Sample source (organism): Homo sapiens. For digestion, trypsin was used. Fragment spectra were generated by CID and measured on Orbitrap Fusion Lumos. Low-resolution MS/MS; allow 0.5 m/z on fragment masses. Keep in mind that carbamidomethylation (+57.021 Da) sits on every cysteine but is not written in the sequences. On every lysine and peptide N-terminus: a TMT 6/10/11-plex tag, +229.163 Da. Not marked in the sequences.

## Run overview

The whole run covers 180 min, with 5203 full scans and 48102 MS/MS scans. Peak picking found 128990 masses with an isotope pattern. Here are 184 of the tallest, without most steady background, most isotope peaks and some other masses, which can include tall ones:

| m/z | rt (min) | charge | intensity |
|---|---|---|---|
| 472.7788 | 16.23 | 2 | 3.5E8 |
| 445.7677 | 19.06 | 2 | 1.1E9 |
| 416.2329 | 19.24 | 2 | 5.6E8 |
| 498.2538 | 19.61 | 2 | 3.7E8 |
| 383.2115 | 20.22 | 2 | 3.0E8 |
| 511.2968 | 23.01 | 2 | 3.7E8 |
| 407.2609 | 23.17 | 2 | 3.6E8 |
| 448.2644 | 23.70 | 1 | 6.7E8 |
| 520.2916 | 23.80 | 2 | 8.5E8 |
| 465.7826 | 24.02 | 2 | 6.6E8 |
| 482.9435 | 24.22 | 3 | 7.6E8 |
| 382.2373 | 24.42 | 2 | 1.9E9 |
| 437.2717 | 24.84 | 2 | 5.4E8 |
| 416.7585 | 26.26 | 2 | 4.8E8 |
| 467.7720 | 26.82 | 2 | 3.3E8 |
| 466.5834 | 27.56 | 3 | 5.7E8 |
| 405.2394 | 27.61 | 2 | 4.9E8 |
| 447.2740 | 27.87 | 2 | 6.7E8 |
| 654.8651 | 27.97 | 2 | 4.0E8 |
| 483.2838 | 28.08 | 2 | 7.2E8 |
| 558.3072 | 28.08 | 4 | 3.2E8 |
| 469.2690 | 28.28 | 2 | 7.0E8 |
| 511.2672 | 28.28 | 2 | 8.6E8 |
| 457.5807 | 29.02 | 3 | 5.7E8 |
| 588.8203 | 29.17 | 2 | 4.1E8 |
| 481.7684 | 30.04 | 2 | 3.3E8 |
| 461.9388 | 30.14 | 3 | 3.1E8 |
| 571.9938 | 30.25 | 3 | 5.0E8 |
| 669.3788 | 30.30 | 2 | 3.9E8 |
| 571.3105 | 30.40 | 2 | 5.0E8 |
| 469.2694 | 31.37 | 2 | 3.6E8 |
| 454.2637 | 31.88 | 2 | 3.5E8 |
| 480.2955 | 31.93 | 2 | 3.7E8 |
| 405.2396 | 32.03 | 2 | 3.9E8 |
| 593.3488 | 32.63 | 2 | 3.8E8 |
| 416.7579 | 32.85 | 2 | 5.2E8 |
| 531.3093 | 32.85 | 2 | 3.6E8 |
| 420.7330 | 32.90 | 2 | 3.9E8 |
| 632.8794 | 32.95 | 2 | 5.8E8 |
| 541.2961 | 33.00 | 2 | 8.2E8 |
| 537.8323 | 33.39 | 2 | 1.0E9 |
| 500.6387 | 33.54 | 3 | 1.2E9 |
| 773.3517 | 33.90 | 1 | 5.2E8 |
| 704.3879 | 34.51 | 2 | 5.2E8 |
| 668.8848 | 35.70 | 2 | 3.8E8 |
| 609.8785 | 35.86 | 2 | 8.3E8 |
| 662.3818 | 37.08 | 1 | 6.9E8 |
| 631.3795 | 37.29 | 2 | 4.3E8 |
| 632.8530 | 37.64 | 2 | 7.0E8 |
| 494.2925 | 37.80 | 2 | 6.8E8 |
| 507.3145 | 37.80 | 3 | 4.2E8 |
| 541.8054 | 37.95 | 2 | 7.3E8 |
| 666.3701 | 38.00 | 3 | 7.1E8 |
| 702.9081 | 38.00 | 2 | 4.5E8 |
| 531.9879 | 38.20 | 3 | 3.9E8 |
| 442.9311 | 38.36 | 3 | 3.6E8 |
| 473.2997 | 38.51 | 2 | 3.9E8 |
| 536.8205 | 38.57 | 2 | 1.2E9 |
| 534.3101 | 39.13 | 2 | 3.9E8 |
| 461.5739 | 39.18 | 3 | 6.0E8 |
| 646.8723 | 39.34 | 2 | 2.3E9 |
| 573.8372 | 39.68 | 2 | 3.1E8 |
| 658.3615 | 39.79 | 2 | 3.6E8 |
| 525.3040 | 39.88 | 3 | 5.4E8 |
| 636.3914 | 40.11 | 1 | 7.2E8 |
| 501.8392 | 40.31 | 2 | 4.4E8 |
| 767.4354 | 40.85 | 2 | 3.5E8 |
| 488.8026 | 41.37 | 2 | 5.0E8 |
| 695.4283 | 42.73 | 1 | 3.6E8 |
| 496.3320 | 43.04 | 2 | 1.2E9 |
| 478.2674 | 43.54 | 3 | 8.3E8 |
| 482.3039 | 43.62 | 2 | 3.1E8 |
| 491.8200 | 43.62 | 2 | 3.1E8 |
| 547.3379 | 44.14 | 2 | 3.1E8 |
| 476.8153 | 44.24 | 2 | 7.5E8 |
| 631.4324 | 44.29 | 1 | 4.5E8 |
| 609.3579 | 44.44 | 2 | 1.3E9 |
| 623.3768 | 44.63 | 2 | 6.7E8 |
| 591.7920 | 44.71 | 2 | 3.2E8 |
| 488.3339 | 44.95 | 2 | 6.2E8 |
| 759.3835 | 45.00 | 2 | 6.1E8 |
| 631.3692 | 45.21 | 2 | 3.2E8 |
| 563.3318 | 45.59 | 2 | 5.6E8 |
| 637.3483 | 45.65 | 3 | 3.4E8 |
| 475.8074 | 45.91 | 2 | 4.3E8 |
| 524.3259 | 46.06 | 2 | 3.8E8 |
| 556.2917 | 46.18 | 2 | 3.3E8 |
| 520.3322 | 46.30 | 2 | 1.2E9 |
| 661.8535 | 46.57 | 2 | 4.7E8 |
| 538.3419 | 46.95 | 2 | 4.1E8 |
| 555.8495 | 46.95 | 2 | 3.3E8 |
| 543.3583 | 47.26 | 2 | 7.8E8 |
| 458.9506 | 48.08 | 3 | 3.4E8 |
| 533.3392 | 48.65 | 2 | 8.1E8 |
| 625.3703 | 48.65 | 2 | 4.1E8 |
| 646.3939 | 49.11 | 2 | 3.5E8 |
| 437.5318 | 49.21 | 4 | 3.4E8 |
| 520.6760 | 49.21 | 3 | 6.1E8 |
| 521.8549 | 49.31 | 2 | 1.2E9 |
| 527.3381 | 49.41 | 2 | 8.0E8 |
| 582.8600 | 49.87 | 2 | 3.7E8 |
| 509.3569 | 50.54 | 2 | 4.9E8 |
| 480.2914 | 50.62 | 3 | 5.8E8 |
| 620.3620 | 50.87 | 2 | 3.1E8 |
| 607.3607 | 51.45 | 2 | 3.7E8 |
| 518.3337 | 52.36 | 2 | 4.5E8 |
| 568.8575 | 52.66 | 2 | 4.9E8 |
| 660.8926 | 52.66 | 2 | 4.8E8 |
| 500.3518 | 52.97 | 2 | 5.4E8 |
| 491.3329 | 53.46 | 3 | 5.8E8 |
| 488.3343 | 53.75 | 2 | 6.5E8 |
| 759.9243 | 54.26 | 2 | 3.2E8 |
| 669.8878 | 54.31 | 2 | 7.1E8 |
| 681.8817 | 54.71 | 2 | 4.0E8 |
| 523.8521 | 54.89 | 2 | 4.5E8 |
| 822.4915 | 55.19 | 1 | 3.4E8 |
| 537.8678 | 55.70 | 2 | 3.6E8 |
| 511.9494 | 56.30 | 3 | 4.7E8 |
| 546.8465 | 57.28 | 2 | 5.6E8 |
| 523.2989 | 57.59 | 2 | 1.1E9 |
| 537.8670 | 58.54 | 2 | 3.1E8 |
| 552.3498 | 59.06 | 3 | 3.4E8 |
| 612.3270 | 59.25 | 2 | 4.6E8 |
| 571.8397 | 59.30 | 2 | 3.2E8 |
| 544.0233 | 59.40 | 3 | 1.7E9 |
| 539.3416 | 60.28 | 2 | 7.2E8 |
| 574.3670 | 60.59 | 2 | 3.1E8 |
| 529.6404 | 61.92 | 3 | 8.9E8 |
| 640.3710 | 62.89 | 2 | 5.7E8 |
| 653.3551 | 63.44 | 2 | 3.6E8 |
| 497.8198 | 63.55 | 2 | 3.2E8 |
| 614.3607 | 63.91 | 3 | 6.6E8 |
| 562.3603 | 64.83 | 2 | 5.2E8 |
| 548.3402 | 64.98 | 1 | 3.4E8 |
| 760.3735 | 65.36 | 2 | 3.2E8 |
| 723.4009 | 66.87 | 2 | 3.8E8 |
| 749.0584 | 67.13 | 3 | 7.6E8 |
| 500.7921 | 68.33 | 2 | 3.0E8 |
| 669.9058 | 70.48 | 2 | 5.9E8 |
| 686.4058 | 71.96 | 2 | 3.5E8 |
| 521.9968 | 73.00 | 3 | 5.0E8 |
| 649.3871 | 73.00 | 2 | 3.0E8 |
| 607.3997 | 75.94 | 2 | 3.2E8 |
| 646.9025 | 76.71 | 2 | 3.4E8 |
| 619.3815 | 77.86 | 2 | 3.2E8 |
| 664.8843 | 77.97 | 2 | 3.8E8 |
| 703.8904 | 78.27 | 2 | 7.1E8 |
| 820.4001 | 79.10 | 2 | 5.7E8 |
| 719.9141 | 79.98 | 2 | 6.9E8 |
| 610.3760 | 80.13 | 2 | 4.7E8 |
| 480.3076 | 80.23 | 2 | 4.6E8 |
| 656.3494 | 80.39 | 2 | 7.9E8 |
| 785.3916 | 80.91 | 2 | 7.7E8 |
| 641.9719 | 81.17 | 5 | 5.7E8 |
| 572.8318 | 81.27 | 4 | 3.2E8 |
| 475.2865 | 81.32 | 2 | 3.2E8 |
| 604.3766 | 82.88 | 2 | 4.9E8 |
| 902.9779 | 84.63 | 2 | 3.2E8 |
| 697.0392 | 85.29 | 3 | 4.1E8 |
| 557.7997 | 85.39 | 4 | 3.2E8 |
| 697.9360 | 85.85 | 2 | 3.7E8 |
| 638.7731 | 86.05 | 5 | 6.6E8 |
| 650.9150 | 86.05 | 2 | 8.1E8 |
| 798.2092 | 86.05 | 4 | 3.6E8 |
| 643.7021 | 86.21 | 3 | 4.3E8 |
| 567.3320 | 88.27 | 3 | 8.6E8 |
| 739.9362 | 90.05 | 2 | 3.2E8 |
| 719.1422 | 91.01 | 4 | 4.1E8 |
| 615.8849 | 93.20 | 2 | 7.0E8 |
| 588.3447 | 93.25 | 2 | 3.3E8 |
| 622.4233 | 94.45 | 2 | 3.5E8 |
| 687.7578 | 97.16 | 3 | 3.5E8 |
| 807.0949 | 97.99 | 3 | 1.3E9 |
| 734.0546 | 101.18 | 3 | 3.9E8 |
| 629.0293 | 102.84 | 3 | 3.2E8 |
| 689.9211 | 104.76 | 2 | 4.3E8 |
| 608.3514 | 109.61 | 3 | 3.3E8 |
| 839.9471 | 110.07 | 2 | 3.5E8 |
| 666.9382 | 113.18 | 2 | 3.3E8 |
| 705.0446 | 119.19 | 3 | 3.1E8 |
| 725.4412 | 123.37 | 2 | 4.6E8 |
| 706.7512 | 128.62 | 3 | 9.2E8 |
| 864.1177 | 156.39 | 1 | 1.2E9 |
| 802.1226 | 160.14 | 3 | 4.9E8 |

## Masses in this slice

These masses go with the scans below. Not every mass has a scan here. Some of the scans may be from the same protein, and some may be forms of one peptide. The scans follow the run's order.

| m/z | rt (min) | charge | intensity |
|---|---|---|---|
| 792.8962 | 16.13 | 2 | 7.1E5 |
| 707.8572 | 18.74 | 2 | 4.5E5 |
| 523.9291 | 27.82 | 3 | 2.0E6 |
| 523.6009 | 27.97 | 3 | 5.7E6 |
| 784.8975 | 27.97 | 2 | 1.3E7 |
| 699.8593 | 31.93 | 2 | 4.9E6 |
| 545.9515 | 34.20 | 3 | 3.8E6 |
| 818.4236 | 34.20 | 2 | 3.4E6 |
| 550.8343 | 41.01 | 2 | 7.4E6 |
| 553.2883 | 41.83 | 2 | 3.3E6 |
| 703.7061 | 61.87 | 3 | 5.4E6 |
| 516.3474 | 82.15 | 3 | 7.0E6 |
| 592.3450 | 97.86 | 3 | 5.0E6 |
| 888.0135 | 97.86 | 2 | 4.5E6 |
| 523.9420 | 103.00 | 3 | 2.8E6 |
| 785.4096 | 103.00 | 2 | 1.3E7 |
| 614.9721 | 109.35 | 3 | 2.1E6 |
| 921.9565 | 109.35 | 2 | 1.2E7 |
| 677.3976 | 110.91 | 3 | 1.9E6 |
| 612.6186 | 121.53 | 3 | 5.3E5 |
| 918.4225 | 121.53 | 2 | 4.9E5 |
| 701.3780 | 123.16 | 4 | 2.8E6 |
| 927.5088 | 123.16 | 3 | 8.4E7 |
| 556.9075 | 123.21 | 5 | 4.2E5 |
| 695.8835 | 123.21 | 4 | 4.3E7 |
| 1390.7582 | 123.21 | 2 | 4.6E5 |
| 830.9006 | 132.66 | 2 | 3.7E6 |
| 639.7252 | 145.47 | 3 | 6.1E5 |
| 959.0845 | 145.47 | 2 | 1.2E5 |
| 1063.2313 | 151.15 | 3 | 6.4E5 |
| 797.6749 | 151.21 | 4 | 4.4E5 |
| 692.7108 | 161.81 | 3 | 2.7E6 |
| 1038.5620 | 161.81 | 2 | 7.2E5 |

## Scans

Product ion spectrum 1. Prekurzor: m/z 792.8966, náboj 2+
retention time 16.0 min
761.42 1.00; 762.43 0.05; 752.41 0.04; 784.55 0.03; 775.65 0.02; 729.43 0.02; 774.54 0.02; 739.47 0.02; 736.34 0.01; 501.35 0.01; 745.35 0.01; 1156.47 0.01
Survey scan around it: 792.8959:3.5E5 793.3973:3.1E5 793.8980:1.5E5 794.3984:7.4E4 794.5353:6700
Interpreted peaks: [(501.35, "b3")]
First choice: TVASTAM[+15.9949]NSQSSR (toss-up)
Protein: Chromosome-associated kinesin KIF4A (KIF4A, O95239) (or a close relative), if the peptide is right

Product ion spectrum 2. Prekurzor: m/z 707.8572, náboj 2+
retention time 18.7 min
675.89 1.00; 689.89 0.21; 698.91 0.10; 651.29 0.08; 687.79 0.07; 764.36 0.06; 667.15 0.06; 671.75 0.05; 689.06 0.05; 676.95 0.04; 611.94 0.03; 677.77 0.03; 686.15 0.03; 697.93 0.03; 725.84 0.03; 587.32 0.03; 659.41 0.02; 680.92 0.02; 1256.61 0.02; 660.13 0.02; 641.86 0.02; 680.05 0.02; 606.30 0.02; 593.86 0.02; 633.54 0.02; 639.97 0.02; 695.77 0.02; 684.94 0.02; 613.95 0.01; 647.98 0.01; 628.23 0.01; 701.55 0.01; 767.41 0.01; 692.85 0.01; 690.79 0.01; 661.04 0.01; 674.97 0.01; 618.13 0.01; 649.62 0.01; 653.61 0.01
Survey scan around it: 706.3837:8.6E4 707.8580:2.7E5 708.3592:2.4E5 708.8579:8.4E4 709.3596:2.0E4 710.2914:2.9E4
Interpreted peaks: [(651.29, "y3"), (698.91, "p-H2O++"), (764.36, "b5")]
First choice: TSCADM[+15.9949]QK (very likely)
Protein: Chromosome-associated kinesin KIF4A (KIF4A, O95239)

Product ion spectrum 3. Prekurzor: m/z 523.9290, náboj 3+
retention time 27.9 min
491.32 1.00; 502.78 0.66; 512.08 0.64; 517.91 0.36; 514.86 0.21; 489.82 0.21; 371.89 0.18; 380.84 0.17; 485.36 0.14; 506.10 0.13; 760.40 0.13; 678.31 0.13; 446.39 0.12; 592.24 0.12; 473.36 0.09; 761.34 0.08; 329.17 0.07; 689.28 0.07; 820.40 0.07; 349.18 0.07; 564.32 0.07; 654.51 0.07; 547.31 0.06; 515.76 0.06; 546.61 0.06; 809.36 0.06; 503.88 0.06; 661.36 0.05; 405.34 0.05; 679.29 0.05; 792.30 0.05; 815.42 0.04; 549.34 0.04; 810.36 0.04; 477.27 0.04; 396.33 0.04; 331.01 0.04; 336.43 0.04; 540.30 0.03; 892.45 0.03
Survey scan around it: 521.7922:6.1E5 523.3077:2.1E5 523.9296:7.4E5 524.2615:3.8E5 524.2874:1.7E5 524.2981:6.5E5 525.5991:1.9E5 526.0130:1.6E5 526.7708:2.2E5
Interpreted peaks: [(349.18, "y3"), (371.89, "b6-H2O++"), (380.84, "b6++"), (446.39, "b7++"), (473.36, "a3"), (477.27, "y4"), (491.32, "y9++"), (517.91, "p-H2O+++"), (564.32, "y5"), (760.40, "b6")]
First choice: TVASTAMN[+0.9840]SQSSR (likely)
Protein: Chromosome-associated kinesin KIF4A (KIF4A, O95239) (or a close relative), if the peptide is right

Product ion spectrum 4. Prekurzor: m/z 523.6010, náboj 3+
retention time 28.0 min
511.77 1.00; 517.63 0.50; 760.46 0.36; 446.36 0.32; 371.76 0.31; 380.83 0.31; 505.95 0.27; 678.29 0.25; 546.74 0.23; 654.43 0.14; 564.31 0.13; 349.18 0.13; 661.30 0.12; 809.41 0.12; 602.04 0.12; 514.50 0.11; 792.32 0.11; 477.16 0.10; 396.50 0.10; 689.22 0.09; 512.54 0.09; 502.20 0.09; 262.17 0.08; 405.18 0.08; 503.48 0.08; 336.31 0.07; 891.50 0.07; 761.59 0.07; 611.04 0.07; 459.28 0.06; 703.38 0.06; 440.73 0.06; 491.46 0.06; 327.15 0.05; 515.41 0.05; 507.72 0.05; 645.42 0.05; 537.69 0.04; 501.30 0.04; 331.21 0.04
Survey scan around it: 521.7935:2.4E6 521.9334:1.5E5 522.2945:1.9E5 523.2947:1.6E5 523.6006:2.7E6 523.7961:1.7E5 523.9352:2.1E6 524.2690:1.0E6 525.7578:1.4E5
Interpreted peaks: [(262.17, "y2"), (349.18, "y3"), (371.76, "b6-H2O++"), (380.83, "b6++"), (405.18, "y7++"), (440.73, "y8++"), (446.36, "b7++"), (459.28, "y4-H2O"), (477.16, "y4"), (491.46, "y9++"), (501.30, "b3"), (503.48, "b8++"), (517.63, "p-H2O+++"), (546.74, "b9++"), (564.31, "y5"), (602.04, "b10-H2O++"), (645.42, "b11-H2O++"), (654.43, "b11++"), (661.30, "y6-NH3"), (678.29, "y6"), (760.46, "b6"), (761.59, "b6 M+1"), (792.32, "y7-NH3"), (809.41, "y7"), (891.50, "b7")]
First choice: TVASTAMNSQSSR (near certain)
Protein: Chromosome-associated kinesin KIF4A (KIF4A, O95239) (or a close relative)

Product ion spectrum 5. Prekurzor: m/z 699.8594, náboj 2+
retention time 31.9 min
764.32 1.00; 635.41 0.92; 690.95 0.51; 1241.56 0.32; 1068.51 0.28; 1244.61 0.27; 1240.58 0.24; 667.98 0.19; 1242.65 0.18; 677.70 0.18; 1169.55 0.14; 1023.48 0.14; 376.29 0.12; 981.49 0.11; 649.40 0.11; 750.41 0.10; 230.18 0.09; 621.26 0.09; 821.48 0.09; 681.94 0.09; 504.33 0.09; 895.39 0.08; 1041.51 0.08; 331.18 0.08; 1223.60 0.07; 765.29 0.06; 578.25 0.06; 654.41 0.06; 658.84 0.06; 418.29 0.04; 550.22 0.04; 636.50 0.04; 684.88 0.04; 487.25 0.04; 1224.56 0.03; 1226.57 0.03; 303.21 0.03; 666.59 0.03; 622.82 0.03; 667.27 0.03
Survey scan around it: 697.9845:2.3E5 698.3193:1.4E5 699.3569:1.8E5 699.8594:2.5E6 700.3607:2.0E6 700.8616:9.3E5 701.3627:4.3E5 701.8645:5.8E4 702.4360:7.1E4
Interpreted peaks: [(303.21, "a1"), (331.18, "b1"), (376.29, "y1"), (418.29, "b2"), (487.25, "y2-NH3"), (504.33, "y2"), (550.22, "a3"), (578.25, "b3"), (635.41, "y3"), (636.50, "y3 M+1"), (649.40, "b4"), (690.95, "p-H2O++"), (750.41, "y4"), (764.32, "b5"), (765.29, "b5 M+1"), (821.48, "y5"), (895.39, "b6"), (981.49, "y6"), (1023.48, "b7"), (1068.51, "y7")]
First choice: TSCADMQK (near certain)
Protein: Chromosome-associated kinesin KIF4A (KIF4A, O95239)

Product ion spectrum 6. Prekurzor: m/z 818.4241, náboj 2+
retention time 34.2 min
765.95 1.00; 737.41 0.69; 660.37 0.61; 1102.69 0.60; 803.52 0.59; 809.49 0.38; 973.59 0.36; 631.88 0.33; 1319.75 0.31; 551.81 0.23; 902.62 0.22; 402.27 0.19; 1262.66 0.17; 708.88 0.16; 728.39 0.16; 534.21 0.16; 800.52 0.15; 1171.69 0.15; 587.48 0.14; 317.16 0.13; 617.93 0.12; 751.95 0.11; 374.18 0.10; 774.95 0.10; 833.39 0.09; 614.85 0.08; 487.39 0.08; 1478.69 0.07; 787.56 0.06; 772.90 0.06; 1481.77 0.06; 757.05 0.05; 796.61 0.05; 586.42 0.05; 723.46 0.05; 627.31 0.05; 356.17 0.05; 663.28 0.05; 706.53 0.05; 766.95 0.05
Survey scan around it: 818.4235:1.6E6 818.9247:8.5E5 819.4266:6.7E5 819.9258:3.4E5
Interpreted peaks: [(317.16, "y4"), (356.17, "y5-H2O"), (374.18, "y5"), (534.21, "y6"), (551.81, "b6++"), (587.48, "b1"), (631.88, "b7++"), (660.37, "a2 or b8++"), (663.28, "y7"), (708.88, "b9++"), (728.39, "b10-H2O++"), (737.41, "b10++"), (757.05, "b11-H2O++"), (765.95, "b11++"), (803.52, "b3"), (809.49, "p-H2O++"), (833.39, "y9"), (902.62, "b4"), (973.59, "b5"), (1102.69, "b6"), (1262.66, "b7"), (1319.75, "b8")]
First choice: KTDVAECGPGGS (near certain)
Protein: Bromodomain-containing protein 7 (BRD7, Q9NPI1)

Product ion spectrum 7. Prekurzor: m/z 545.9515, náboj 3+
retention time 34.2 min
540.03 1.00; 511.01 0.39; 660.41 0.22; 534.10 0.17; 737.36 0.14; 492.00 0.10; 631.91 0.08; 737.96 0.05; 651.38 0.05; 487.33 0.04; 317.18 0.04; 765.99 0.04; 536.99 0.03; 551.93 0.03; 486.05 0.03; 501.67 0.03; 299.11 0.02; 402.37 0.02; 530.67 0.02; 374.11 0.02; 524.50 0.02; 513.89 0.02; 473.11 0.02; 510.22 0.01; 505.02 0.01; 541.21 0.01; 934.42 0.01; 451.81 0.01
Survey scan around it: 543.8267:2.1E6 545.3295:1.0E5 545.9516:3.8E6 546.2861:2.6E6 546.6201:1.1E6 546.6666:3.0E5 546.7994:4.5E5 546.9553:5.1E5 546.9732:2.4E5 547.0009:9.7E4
Same neutral mass as scan 6, in a different charge state and at about the same time. The peaks in common include scan 6's b6++, b7++, b10++, b11++, y4, y5 and y6.
Interpreted peaks: [(299.11, "y4-H2O"), (317.18, "y4"), (374.11, "y5"), (402.37, "b3++"), (487.33, "b5++"), (534.10, "y6"), (540.03, "p-H2O+++"), (551.93, "b6++"), (631.91, "b7++"), (651.38, "b8-H2O++"), (660.41, "b8++ or a2"), (737.36, "b10++"), (765.99, "b11++")]
First choice: KTDVAECGPGGS (near certain)
Protein: Bromodomain-containing protein 7 (BRD7, Q9NPI1)

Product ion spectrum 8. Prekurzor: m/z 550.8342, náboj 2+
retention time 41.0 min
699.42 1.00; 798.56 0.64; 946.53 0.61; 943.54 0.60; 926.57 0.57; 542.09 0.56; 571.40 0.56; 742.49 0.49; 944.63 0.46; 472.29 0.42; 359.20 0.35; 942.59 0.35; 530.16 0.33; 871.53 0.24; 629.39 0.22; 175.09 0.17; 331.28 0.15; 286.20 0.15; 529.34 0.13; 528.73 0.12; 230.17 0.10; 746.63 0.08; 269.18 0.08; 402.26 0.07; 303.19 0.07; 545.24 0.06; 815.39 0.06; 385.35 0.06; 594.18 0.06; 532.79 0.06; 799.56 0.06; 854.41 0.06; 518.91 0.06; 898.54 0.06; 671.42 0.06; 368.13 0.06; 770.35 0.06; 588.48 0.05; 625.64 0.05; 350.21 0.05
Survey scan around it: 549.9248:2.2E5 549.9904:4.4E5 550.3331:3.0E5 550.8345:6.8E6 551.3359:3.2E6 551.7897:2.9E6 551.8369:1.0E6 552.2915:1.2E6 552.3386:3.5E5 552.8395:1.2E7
Interpreted peaks: [(175.09, "y1"), (286.20, "y2-NH3"), (303.19, "y2"), (331.28, "a1"), (359.20, "b1"), (385.35, "y3-NH3"), (402.26, "y3"), (472.29, "b2"), (530.16, "y4"), (542.09, "p-H2O++"), (571.40, "b3"), (629.39, "y5"), (671.42, "a4"), (699.42, "b4"), (742.49, "y6"), (798.56, "b5"), (799.56, "b5 M+1"), (898.54, "a6"), (926.57, "b6")]
First choice: ELVQVQR (near certain)
Protein: 3'-5' exoribonuclease HELZ2 (HELZ2, Q9BYK8)

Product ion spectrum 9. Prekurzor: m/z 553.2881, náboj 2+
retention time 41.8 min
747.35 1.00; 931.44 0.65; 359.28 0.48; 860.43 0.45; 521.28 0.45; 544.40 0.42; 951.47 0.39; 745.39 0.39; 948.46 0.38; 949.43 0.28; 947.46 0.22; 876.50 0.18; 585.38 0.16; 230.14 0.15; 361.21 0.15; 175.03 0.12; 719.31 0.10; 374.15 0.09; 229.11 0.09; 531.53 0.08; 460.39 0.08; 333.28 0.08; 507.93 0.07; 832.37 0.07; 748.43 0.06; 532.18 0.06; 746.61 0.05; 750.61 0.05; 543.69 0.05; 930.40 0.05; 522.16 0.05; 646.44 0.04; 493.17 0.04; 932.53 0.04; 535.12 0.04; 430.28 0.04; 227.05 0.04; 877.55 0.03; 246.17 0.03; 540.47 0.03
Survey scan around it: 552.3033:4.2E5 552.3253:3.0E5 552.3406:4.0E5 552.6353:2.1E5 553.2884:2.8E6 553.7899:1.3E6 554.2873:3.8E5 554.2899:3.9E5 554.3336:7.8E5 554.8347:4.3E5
Interpreted peaks: [(175.03, "y1"), (229.11, "y2-NH3"), (246.17, "y2"), (333.28, "a1"), (359.28, "y3"), (361.21, "b1"), (493.17, "a2"), (521.28, "b2"), (522.16, "b2 M+1"), (544.40, "p-H2O++"), (585.38, "y5"), (719.31, "a4"), (745.39, "y6"), (747.35, "b4"), (748.43, "b4 M+1"), (832.37, "a5"), (860.43, "b5"), (931.44, "b6"), (932.53, "b6 M+1")]
First choice: MCPEIAR (very likely)
Protein: NFX1-type zinc finger-containing protein 1 (ZNFX1, Q9P2E3)

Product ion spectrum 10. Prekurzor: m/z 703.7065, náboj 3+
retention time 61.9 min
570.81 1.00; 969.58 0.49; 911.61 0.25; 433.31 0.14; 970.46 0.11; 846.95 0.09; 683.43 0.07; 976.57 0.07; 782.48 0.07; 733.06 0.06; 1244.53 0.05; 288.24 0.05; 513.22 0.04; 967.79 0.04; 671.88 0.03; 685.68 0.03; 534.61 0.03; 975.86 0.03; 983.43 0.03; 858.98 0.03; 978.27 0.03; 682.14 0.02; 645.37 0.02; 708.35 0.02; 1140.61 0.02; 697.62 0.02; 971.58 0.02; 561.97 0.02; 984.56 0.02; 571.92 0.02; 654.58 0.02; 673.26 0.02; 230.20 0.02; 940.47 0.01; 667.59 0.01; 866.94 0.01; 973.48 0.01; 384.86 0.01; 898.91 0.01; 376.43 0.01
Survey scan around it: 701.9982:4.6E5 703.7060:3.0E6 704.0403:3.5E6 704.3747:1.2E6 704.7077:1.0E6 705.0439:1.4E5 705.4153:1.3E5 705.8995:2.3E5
Interpreted peaks: [(288.24, "y2"), (433.31, "b3++"), (513.22, "b4++"), (570.81, "b5++"), (645.37, "y5"), (683.43, "b7++"), (733.06, "b8++"), (782.48, "b9++"), (846.95, "b10++"), (858.98, "y12++"), (911.61, "b11++"), (969.58, "y8"), (970.46, "y8 M+1"), (1140.61, "b5"), (1244.53, "y10")]
First choice: YKDCDPQVVEEIR (near certain)
Protein: Meiotic nuclear division protein 1 homolog (MND1, Q9BWT6)

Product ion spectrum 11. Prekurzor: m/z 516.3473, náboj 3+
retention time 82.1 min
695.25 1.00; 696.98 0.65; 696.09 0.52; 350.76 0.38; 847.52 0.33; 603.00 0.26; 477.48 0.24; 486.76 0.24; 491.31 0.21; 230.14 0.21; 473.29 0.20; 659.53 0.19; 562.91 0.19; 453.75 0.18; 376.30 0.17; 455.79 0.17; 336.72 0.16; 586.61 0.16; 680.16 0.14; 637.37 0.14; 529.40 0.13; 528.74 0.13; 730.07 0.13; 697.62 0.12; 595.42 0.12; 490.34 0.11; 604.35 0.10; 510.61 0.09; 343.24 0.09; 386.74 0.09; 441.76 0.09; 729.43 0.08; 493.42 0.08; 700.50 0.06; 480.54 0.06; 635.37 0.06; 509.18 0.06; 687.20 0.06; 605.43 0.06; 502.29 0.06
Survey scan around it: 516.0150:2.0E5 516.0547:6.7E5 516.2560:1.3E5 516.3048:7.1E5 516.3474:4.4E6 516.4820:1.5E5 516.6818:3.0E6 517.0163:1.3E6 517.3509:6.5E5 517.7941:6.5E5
Interpreted peaks: [(343.24, "b1"), (350.76, "b2++"), (376.30, "y1"), (455.79, "b4++"), (473.29, "y2-NH3"), (490.34, "y2"), (510.61, "p-H2O+++"), (529.40, "b5++"), (586.61, "b6++"), (603.00, "y6++"), (637.37, "y3"), (700.50, "b2"), (847.52, "y5")]
First choice: LKPLFNK (near certain)
Protein: Cation-dependent mannose-6-phosphate receptor (M6PR, P20645)

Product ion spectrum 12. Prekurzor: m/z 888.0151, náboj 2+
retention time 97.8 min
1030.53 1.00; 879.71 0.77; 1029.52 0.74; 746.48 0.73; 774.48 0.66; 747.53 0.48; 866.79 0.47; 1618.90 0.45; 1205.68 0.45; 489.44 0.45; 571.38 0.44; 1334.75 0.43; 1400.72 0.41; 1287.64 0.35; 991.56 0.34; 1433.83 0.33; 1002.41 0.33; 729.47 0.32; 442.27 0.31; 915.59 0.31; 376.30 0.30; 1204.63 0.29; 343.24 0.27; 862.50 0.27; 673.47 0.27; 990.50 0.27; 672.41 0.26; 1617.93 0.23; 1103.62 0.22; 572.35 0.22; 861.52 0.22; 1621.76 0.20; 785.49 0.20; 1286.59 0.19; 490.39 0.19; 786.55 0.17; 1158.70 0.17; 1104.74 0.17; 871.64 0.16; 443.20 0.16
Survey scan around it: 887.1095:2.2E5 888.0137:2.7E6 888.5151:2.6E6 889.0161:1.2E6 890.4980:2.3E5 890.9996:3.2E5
Interpreted peaks: [(343.24, "b1"), (376.30, "y1"), (442.27, "b2"), (489.44, "y2"), (490.39, "y2 M+1"), (571.38, "b3"), (572.35, "b3 M+1"), (672.41, "b4"), (729.47, "y4-NH3"), (746.48, "y4"), (785.49, "b5"), (861.52, "y5"), (990.50, "y6"), (1029.52, "b7"), (1103.62, "y7"), (1104.74, "y7 M+1"), (1204.63, "y8"), (1286.59, "b9")]
First choice: LVETLEDQELK (near certain)
Protein: Chromosome-associated kinesin KIF4A (KIF4A, O95239) (or a close relative)

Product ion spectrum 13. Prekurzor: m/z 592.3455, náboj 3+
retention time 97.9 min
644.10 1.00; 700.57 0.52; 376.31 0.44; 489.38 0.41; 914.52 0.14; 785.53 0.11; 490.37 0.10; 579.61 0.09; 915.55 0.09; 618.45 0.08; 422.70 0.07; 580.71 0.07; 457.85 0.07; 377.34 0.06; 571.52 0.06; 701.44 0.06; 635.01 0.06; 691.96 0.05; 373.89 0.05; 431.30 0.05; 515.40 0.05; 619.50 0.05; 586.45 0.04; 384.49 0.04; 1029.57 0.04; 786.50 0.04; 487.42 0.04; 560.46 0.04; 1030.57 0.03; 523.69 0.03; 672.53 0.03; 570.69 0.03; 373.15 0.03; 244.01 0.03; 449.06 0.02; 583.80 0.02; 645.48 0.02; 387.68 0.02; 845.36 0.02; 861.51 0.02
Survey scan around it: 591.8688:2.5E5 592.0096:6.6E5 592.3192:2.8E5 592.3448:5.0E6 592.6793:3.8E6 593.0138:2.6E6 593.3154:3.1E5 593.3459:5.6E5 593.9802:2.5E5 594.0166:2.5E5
The same neutral mass as scan 12, in a different charge state and at about the same time. Shared peaks include scan 12's b3, b4, b5, b7, y1, y2 and y5.
Interpreted peaks: [(373.89, "y4++"), (376.31, "y1"), (377.34, "y1 M+1"), (431.30, "y5++"), (457.85, "b6++"), (489.38, "y2"), (490.37, "y2 M+1"), (515.40, "b7++"), (571.52, "b3"), (579.61, "b8++"), (618.45, "y3"), (635.01, "b9-H2O++"), (644.10, "b9++"), (672.53, "b4"), (700.57, "b10++"), (785.53, "b5"), (786.50, "b5 M+1"), (861.51, "y5"), (914.52, "b6"), (915.55, "b6 M+1"), (1029.57, "b7"), (1030.57, "b7 M+1")]
First choice: LVETLEDQELK (near certain)
Protein: Chromosome-associated kinesin KIF4A (KIF4A, O95239) (or a close relative)

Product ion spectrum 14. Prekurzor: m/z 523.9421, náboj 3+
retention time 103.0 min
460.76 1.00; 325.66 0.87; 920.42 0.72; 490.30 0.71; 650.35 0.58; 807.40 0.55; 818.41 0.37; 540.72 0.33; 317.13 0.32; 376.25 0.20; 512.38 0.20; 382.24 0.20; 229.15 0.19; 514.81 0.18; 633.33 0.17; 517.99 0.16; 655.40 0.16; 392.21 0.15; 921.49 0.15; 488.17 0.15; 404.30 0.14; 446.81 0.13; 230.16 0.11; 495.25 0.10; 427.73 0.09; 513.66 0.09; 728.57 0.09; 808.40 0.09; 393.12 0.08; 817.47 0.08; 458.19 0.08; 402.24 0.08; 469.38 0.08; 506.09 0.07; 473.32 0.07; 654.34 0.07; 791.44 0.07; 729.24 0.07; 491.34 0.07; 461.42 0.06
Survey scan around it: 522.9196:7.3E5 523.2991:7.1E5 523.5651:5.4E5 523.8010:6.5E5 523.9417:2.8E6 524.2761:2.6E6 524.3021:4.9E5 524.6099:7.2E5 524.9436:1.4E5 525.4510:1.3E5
Interpreted peaks: [(325.66, "y3++"), (376.25, "y1"), (382.24, "y4++"), (404.30, "b4++"), (460.76, "b5++"), (473.32, "y2-NH3"), (488.17, "b2-H2O"), (490.30, "y2"), (491.34, "y2 M+1"), (517.99, "p-H2O+++"), (540.72, "b6++"), (633.33, "y3-NH3"), (650.35, "y3"), (807.40, "b4"), (808.40, "b4 M+1"), (920.42, "b5"), (921.49, "b5 M+1")]
First choice: FEDWLCNK (near certain)
Protein: RNA-binding protein 5 (RBM5, P52756)

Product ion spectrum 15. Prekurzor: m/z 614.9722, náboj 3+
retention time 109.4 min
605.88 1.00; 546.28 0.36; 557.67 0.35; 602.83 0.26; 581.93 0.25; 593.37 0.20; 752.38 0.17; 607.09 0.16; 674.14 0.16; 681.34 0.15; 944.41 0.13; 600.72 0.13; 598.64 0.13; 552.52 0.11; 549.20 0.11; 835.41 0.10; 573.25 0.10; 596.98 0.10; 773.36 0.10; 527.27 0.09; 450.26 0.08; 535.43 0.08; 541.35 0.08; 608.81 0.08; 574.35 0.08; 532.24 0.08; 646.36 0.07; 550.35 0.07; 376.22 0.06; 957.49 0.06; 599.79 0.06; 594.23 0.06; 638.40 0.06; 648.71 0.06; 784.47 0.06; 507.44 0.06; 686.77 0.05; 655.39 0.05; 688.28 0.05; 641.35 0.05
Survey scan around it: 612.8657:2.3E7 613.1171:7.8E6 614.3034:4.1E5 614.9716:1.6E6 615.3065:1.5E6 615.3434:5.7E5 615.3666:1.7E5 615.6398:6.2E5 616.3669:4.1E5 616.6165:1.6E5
Interpreted peaks: [(450.26, "y7++"), (507.44, "y8++"), (541.35, "b3-H2O"), (546.28, "b8++"), (581.93, "b9++"), (674.14, "b4"), (681.34, "y5"), (752.38, "y6"), (773.36, "b5"), (784.47, "b12++"), (944.41, "b7")]
First choice: SELDVGNFAEEFTR (near certain)
Protein: Ribosomal protein S6 kinase alpha-4 (RPS6KA4, O75676)

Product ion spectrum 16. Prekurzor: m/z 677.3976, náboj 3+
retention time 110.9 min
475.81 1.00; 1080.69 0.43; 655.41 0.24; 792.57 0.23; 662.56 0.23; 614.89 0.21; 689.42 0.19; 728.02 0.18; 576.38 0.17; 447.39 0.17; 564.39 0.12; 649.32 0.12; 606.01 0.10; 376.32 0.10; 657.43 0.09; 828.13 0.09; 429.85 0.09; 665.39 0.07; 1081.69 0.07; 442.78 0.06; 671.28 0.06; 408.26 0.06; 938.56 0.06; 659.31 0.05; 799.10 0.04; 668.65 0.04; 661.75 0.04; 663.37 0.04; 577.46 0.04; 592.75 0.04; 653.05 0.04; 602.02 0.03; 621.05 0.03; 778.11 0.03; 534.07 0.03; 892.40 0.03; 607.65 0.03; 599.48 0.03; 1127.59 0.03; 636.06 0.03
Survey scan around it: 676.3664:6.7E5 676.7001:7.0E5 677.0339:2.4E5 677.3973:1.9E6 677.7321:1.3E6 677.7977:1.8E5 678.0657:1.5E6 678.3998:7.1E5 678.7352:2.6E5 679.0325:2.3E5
Interpreted peaks: [(376.32, "y1"), (447.39, "y2"), (564.39, "b7++"), (576.38, "y3"), (577.46, "y3 M+1"), (606.01, "b8-H2O++"), (614.89, "b8++"), (662.56, "b9-H2O++"), (689.42, "y4"), (728.02, "b10++"), (792.57, "b11++"), (828.13, "b12++ or y12-H2O++"), (1127.59, "b7")]
First choice: QRWENIATILEAK (near certain)
Protein: Chromosome-associated kinesin KIF4A (KIF4A, O95239)

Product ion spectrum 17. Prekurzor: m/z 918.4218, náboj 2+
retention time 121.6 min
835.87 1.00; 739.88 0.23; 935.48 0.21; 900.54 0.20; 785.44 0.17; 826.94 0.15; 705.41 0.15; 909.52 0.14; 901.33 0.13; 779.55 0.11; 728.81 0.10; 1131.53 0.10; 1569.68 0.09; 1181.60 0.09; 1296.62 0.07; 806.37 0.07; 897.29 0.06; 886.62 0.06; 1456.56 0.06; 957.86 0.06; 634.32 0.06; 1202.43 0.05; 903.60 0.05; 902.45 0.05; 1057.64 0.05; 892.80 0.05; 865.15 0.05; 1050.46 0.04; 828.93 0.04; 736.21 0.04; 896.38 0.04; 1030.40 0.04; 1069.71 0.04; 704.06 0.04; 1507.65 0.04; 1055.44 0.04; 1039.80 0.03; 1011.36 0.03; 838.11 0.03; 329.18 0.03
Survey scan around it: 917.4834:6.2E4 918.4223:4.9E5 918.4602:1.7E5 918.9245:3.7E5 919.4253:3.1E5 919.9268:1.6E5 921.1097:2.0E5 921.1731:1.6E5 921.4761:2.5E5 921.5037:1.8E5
Interpreted peaks: [(329.18, "b1"), (634.32, "b4"), (705.41, "b5"), (806.37, "b6"), (901.33, "y7"), (902.45, "y7 M+1"), (909.52, "p-H2O++"), (935.48, "b7"), (1030.40, "y8"), (1050.46, "b8"), (1131.53, "y9"), (1181.60, "b9"), (1202.43, "y10"), (1296.62, "b10"), (1456.56, "b11"), (1507.65, "y13"), (1569.68, "b12")]
First choice: VYAAATEDMDCLTF (near certain)
Protein: Flap endonuclease 1 (FEN1, P39748)

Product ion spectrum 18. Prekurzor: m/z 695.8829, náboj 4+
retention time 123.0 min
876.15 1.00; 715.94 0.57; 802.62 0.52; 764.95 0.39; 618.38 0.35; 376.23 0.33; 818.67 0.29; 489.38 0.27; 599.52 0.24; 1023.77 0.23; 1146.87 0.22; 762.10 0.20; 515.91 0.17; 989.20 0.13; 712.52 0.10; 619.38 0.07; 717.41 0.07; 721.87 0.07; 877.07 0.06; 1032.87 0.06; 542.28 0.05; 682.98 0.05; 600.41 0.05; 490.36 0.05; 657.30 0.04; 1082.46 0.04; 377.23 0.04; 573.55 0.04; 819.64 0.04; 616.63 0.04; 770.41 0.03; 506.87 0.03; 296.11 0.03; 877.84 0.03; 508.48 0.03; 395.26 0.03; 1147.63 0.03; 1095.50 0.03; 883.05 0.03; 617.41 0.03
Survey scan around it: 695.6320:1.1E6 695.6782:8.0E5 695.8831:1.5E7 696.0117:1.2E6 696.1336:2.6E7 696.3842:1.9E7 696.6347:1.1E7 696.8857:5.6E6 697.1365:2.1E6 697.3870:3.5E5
Interpreted peaks: [(376.23, "y1"), (377.23, "y1 M+1"), (489.38, "y2"), (490.36, "y2 M+1"), (515.91, "y7++"), (573.55, "y8++"), (599.52, "b8++"), (618.38, "y3"), (619.38, "y3 M+1"), (712.52, "b10++"), (717.41, "y4"), (762.10, "b11++"), (818.67, "b12++"), (876.15, "b13++"), (989.20, "b15++"), (1023.77, "b16-H2O++"), (1146.87, "b18++")]
First choice: EAHQLFLEPEVLDPESVELK (near certain)
Protein: Flap endonuclease 1 (FEN1, P39748)

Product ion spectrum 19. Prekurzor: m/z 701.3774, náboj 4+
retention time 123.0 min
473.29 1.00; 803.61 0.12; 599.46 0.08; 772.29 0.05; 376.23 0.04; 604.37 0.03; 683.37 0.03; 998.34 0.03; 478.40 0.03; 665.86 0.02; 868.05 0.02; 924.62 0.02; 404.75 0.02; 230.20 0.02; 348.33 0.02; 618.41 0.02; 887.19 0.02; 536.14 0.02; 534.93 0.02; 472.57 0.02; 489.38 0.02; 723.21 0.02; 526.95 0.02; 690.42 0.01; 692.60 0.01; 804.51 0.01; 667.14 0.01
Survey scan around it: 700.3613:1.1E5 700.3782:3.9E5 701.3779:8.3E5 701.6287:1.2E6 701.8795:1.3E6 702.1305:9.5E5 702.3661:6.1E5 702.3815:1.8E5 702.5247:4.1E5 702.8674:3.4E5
Interpreted peaks: [(376.23, "y1"), (404.75, "b5++"), (599.46, "b8++"), (803.61, "y12++"), (868.05, "y13++"), (998.34, "y15++")]
First choice: EAHQLFLEPEVLDPESVELK plus a sodium ion in place of a proton (+21.982 Da), site not determined (very likely)
Protein: Flap endonuclease 1 (FEN1, P39748)

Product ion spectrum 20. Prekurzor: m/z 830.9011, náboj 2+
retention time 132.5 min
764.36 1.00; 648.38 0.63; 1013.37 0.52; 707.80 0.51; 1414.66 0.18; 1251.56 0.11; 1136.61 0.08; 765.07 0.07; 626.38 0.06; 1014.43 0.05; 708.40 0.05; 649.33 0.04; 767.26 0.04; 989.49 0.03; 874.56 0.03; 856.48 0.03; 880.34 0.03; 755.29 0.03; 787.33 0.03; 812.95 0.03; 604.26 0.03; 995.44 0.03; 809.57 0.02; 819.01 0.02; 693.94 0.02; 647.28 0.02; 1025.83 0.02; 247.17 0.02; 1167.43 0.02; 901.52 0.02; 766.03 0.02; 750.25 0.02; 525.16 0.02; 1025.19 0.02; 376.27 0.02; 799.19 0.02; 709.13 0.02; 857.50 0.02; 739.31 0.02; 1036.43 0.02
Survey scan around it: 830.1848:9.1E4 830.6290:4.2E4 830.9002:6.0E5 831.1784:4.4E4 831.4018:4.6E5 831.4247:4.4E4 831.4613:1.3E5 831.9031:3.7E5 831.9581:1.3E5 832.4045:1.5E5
Interpreted peaks: [(247.17, "y2"), (525.16, "y4"), (648.38, "b4"), (649.33, "b4 M+1"), (787.33, "y6"), (856.48, "b6-H2O"), (874.56, "b6"), (989.49, "b7"), (995.44, "y8-H2O"), (1013.37, "y8"), (1014.43, "y8 M+1"), (1136.61, "b8"), (1251.56, "b9"), (1414.66, "b10")]
First choice: TFGIPEDFDYID (near certain)
Protein: Meiotic nuclear division protein 1 homolog (MND1, Q9BWT6)

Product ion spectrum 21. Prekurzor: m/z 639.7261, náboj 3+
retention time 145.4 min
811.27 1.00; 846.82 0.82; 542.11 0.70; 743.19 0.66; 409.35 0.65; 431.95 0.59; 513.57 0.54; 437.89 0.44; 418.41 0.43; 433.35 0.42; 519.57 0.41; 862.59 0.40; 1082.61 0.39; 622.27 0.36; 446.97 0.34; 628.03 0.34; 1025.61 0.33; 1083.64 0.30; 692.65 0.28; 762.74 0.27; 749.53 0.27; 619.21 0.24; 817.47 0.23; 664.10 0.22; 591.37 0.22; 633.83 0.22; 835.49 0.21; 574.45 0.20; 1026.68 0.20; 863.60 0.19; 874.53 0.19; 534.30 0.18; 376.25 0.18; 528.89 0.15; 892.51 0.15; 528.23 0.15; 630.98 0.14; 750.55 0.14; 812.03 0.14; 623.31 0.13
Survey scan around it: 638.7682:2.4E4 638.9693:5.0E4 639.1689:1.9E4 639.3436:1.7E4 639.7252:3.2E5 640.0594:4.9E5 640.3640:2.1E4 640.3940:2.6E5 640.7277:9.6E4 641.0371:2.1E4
Interpreted peaks: [(376.25, "y1"), (418.41, "y6++"), (433.35, "y2"), (446.97, "y7++"), (513.57, "b7++"), (528.23, "y8++"), (534.30, "y3"), (542.11, "b8++"), (591.37, "y4"), (633.83, "p-H2O+++"), (664.10, "b10++"), (692.65, "b11++"), (743.19, "b12++"), (749.53, "b5"), (750.55, "b5 M+1"), (817.47, "y6-H2O"), (835.49, "y6"), (862.59, "b6"), (863.60, "b6 M+1"), (874.53, "y7-H2O"), (892.51, "y7"), (1025.61, "b7"), (1026.68, "b7 M+1"), (1082.61, "b8"), (1083.64, "b8 M+1")]
First choice: VPPLLIYGPFGTGK (near certain)
Protein: 3'-5' exoribonuclease HELZ2 (HELZ2, Q9BYK8)

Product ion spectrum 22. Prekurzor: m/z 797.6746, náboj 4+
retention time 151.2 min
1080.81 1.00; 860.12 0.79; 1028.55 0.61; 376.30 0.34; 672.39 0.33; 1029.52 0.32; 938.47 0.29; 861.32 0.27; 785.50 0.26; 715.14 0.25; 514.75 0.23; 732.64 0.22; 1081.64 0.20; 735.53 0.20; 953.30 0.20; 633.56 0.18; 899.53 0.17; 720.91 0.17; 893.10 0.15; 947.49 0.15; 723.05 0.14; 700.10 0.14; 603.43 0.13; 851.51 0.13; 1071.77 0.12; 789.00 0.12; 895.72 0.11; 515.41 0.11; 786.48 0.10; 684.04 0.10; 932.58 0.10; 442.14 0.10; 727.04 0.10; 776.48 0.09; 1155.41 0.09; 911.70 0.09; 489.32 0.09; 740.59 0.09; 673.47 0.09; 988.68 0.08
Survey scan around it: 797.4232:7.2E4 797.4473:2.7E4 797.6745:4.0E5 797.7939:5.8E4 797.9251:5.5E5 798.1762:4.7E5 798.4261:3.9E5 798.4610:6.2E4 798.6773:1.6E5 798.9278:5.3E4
Interpreted peaks: [(376.30, "y1"), (442.14, "b2-H2O"), (489.32, "y2"), (603.43, "y3"), (672.39, "b4"), (673.47, "b4 M+1"), (684.04, "y9++"), (735.53, "b12++"), (740.59, "y10++"), (785.50, "b5"), (786.48, "b5 M+1"), (860.12, "y13++"), (895.72, "y14++"), (899.53, "b6"), (911.70, "b16++"), (953.30, "y15++"), (988.68, "y16++"), (1028.55, "b7"), (1029.52, "b7 M+1"), (1071.77, "y18-H2O++"), (1080.81, "y18++")]
First choice: DDVILNEPSADAPAALYQTIEENIK (near certain)
Protein: Integral membrane protein 2B (ITM2B, Q9Y287)

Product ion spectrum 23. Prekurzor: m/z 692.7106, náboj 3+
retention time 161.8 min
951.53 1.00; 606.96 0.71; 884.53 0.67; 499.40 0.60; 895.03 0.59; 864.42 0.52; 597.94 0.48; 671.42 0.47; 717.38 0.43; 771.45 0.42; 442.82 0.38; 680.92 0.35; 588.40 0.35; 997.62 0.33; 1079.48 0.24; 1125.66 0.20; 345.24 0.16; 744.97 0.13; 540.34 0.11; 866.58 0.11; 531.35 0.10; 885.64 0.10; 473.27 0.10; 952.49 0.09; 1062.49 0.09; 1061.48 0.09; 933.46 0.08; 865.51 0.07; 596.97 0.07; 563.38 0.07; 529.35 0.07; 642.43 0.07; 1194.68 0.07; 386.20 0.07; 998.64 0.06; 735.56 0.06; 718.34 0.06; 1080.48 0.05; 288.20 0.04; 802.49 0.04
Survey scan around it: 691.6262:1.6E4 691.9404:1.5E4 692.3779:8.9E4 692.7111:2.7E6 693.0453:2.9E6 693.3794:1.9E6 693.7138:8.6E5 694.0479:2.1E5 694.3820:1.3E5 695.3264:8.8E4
Interpreted peaks: [(288.20, "y2"), (345.24, "y3"), (386.20, "b5++"), (442.82, "b6++"), (473.27, "y4"), (499.40, "b7++"), (529.35, "b3"), (531.35, "y9-H2O++"), (540.34, "y9++"), (563.38, "b8++"), (588.40, "y5"), (596.97, "y10++"), (597.94, "b9-H2O++"), (606.96, "b9++"), (642.43, "b4"), (671.42, "b10-H2O++"), (717.38, "y6"), (718.34, "y6 M+1"), (744.97, "b11++"), (771.45, "b5"), (802.49, "b12++"), (864.42, "y7"), (865.51, "y7 M+1"), (866.58, "b13++ or b6-H2O"), (884.53, "b6"), (885.64, "b6 M+1"), (895.03, "b14++"), (933.46, "y8-H2O"), (951.53, "b15++ or y8"), (997.62, "b7"), (998.64, "b7 M+1"), (1061.48, "y9-H2O"), (1062.49, "y9-NH3"), (1079.48, "y9"), (1080.48, "y9 M+1"), (1125.66, "b8"), (1194.68, "b9-H2O")]
First choice: EGILELLQSFEDQGLR (near certain)
Protein: NFX1-type zinc finger-containing protein 1 (ZNFX1, Q9P2E3)

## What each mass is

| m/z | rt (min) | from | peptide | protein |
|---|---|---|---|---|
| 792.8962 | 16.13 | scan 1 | TVASTAM[+15.9949]NSQSSR (uncertain) | KIF4A (or a close relative), if the peptide is right |
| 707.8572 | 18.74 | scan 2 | TSCADM[+15.9949]QK | KIF4A |
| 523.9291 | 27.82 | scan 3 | TVASTAMN[+0.9840]SQSSR (uncertain) | KIF4A (or a close relative), if the peptide is right |
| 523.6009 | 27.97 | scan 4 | TVASTAMNSQSSR | KIF4A (or a close relative) |
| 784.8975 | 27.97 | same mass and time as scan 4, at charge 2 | TVASTAMNSQSSR | KIF4A (or a close relative) |
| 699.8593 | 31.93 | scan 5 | TSCADMQK | KIF4A |
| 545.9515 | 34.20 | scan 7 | KTDVAECGPGGS | BRD7 |
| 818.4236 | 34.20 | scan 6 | KTDVAECGPGGS | BRD7 |
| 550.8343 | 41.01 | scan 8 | ELVQVQR | HELZ2 |
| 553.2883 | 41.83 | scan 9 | MCPEIAR | ZNFX1 |
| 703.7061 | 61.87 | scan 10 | YKDCDPQVVEEIR | MND1 |
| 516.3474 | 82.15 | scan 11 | LKPLFNK | M6PR |
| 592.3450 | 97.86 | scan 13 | LVETLEDQELK | KIF4A (or a close relative) |
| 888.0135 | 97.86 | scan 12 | LVETLEDQELK | KIF4A (or a close relative) |
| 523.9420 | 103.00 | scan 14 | FEDWLCNK | RBM5 |
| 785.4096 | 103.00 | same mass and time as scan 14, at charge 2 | FEDWLCNK | RBM5 |
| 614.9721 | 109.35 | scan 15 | SELDVGNFAEEFTR | RPS6KA4 |
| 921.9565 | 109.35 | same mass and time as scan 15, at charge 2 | SELDVGNFAEEFTR | RPS6KA4 |
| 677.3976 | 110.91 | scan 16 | QRWENIATILEAK | KIF4A |
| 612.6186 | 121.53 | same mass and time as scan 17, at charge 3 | VYAAATEDMDCLTF | FEN1 |
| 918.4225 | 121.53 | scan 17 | VYAAATEDMDCLTF | FEN1 |
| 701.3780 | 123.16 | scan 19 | EAHQLFLEPEVLDPESVELK with a sodium ion in place of a proton (+21.982 Da) (unlocalised) | FEN1 |
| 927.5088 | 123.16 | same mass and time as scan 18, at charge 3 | EAHQLFLEPEVLDPESVELK | FEN1 |
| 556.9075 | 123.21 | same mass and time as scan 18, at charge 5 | EAHQLFLEPEVLDPESVELK | FEN1 |
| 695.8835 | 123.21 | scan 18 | EAHQLFLEPEVLDPESVELK | FEN1 |
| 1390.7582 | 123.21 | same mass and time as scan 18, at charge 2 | EAHQLFLEPEVLDPESVELK | FEN1 |
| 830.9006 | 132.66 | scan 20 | TFGIPEDFDYID | MND1 |
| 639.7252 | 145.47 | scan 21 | VPPLLIYGPFGTGK | HELZ2 |
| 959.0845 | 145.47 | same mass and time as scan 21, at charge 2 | VPPLLIYGPFGTGK | HELZ2 |
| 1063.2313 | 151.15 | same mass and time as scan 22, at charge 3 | DDVILNEPSADAPAALYQTIEENIK | ITM2B |
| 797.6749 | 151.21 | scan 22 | DDVILNEPSADAPAALYQTIEENIK | ITM2B |
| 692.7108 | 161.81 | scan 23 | EGILELLQSFEDQGLR | ZNFX1 |
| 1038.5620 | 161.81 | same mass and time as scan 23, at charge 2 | EGILELLQSFEDQGLR | ZNFX1 |

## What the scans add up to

- Scans 2, 4, 5, 12, 13 and 16: 4 peptides of Chromosome-associated kinesin KIF4A (KIF4A, O95239). These scans cover residues 199-211, 450-460, 852-864 and 893-900 of its 1232 residues. 2 of the peptides could also come from a close relative. Scans 1 and 3 may belong here too.
- Scans 8 and 21: 2 peptides of 3'-5' exoribonuclease HELZ2 (HELZ2, Q9BYK8). These scans cover residues 784-797 and 2105-2111 of its 2896 residues.
- Scans 9 and 23: 2 peptides of NFX1-type zinc finger-containing protein 1 (ZNFX1, Q9P2E3). These scans cover residues 386-401 and 1075-1081 of its 1918 residues.
- Scans 10 and 20: 2 peptides of Meiotic nuclear division protein 1 homolog (MND1, Q9BWT6). These scans cover residues 144-156 and 194-205 of its 205 residues.
- Scans 17, 18 and 19: 2 peptides of Flap endonuclease 1 (FEN1, P39748). These scans cover residues 172-185 and 278-297 of its 380 residues.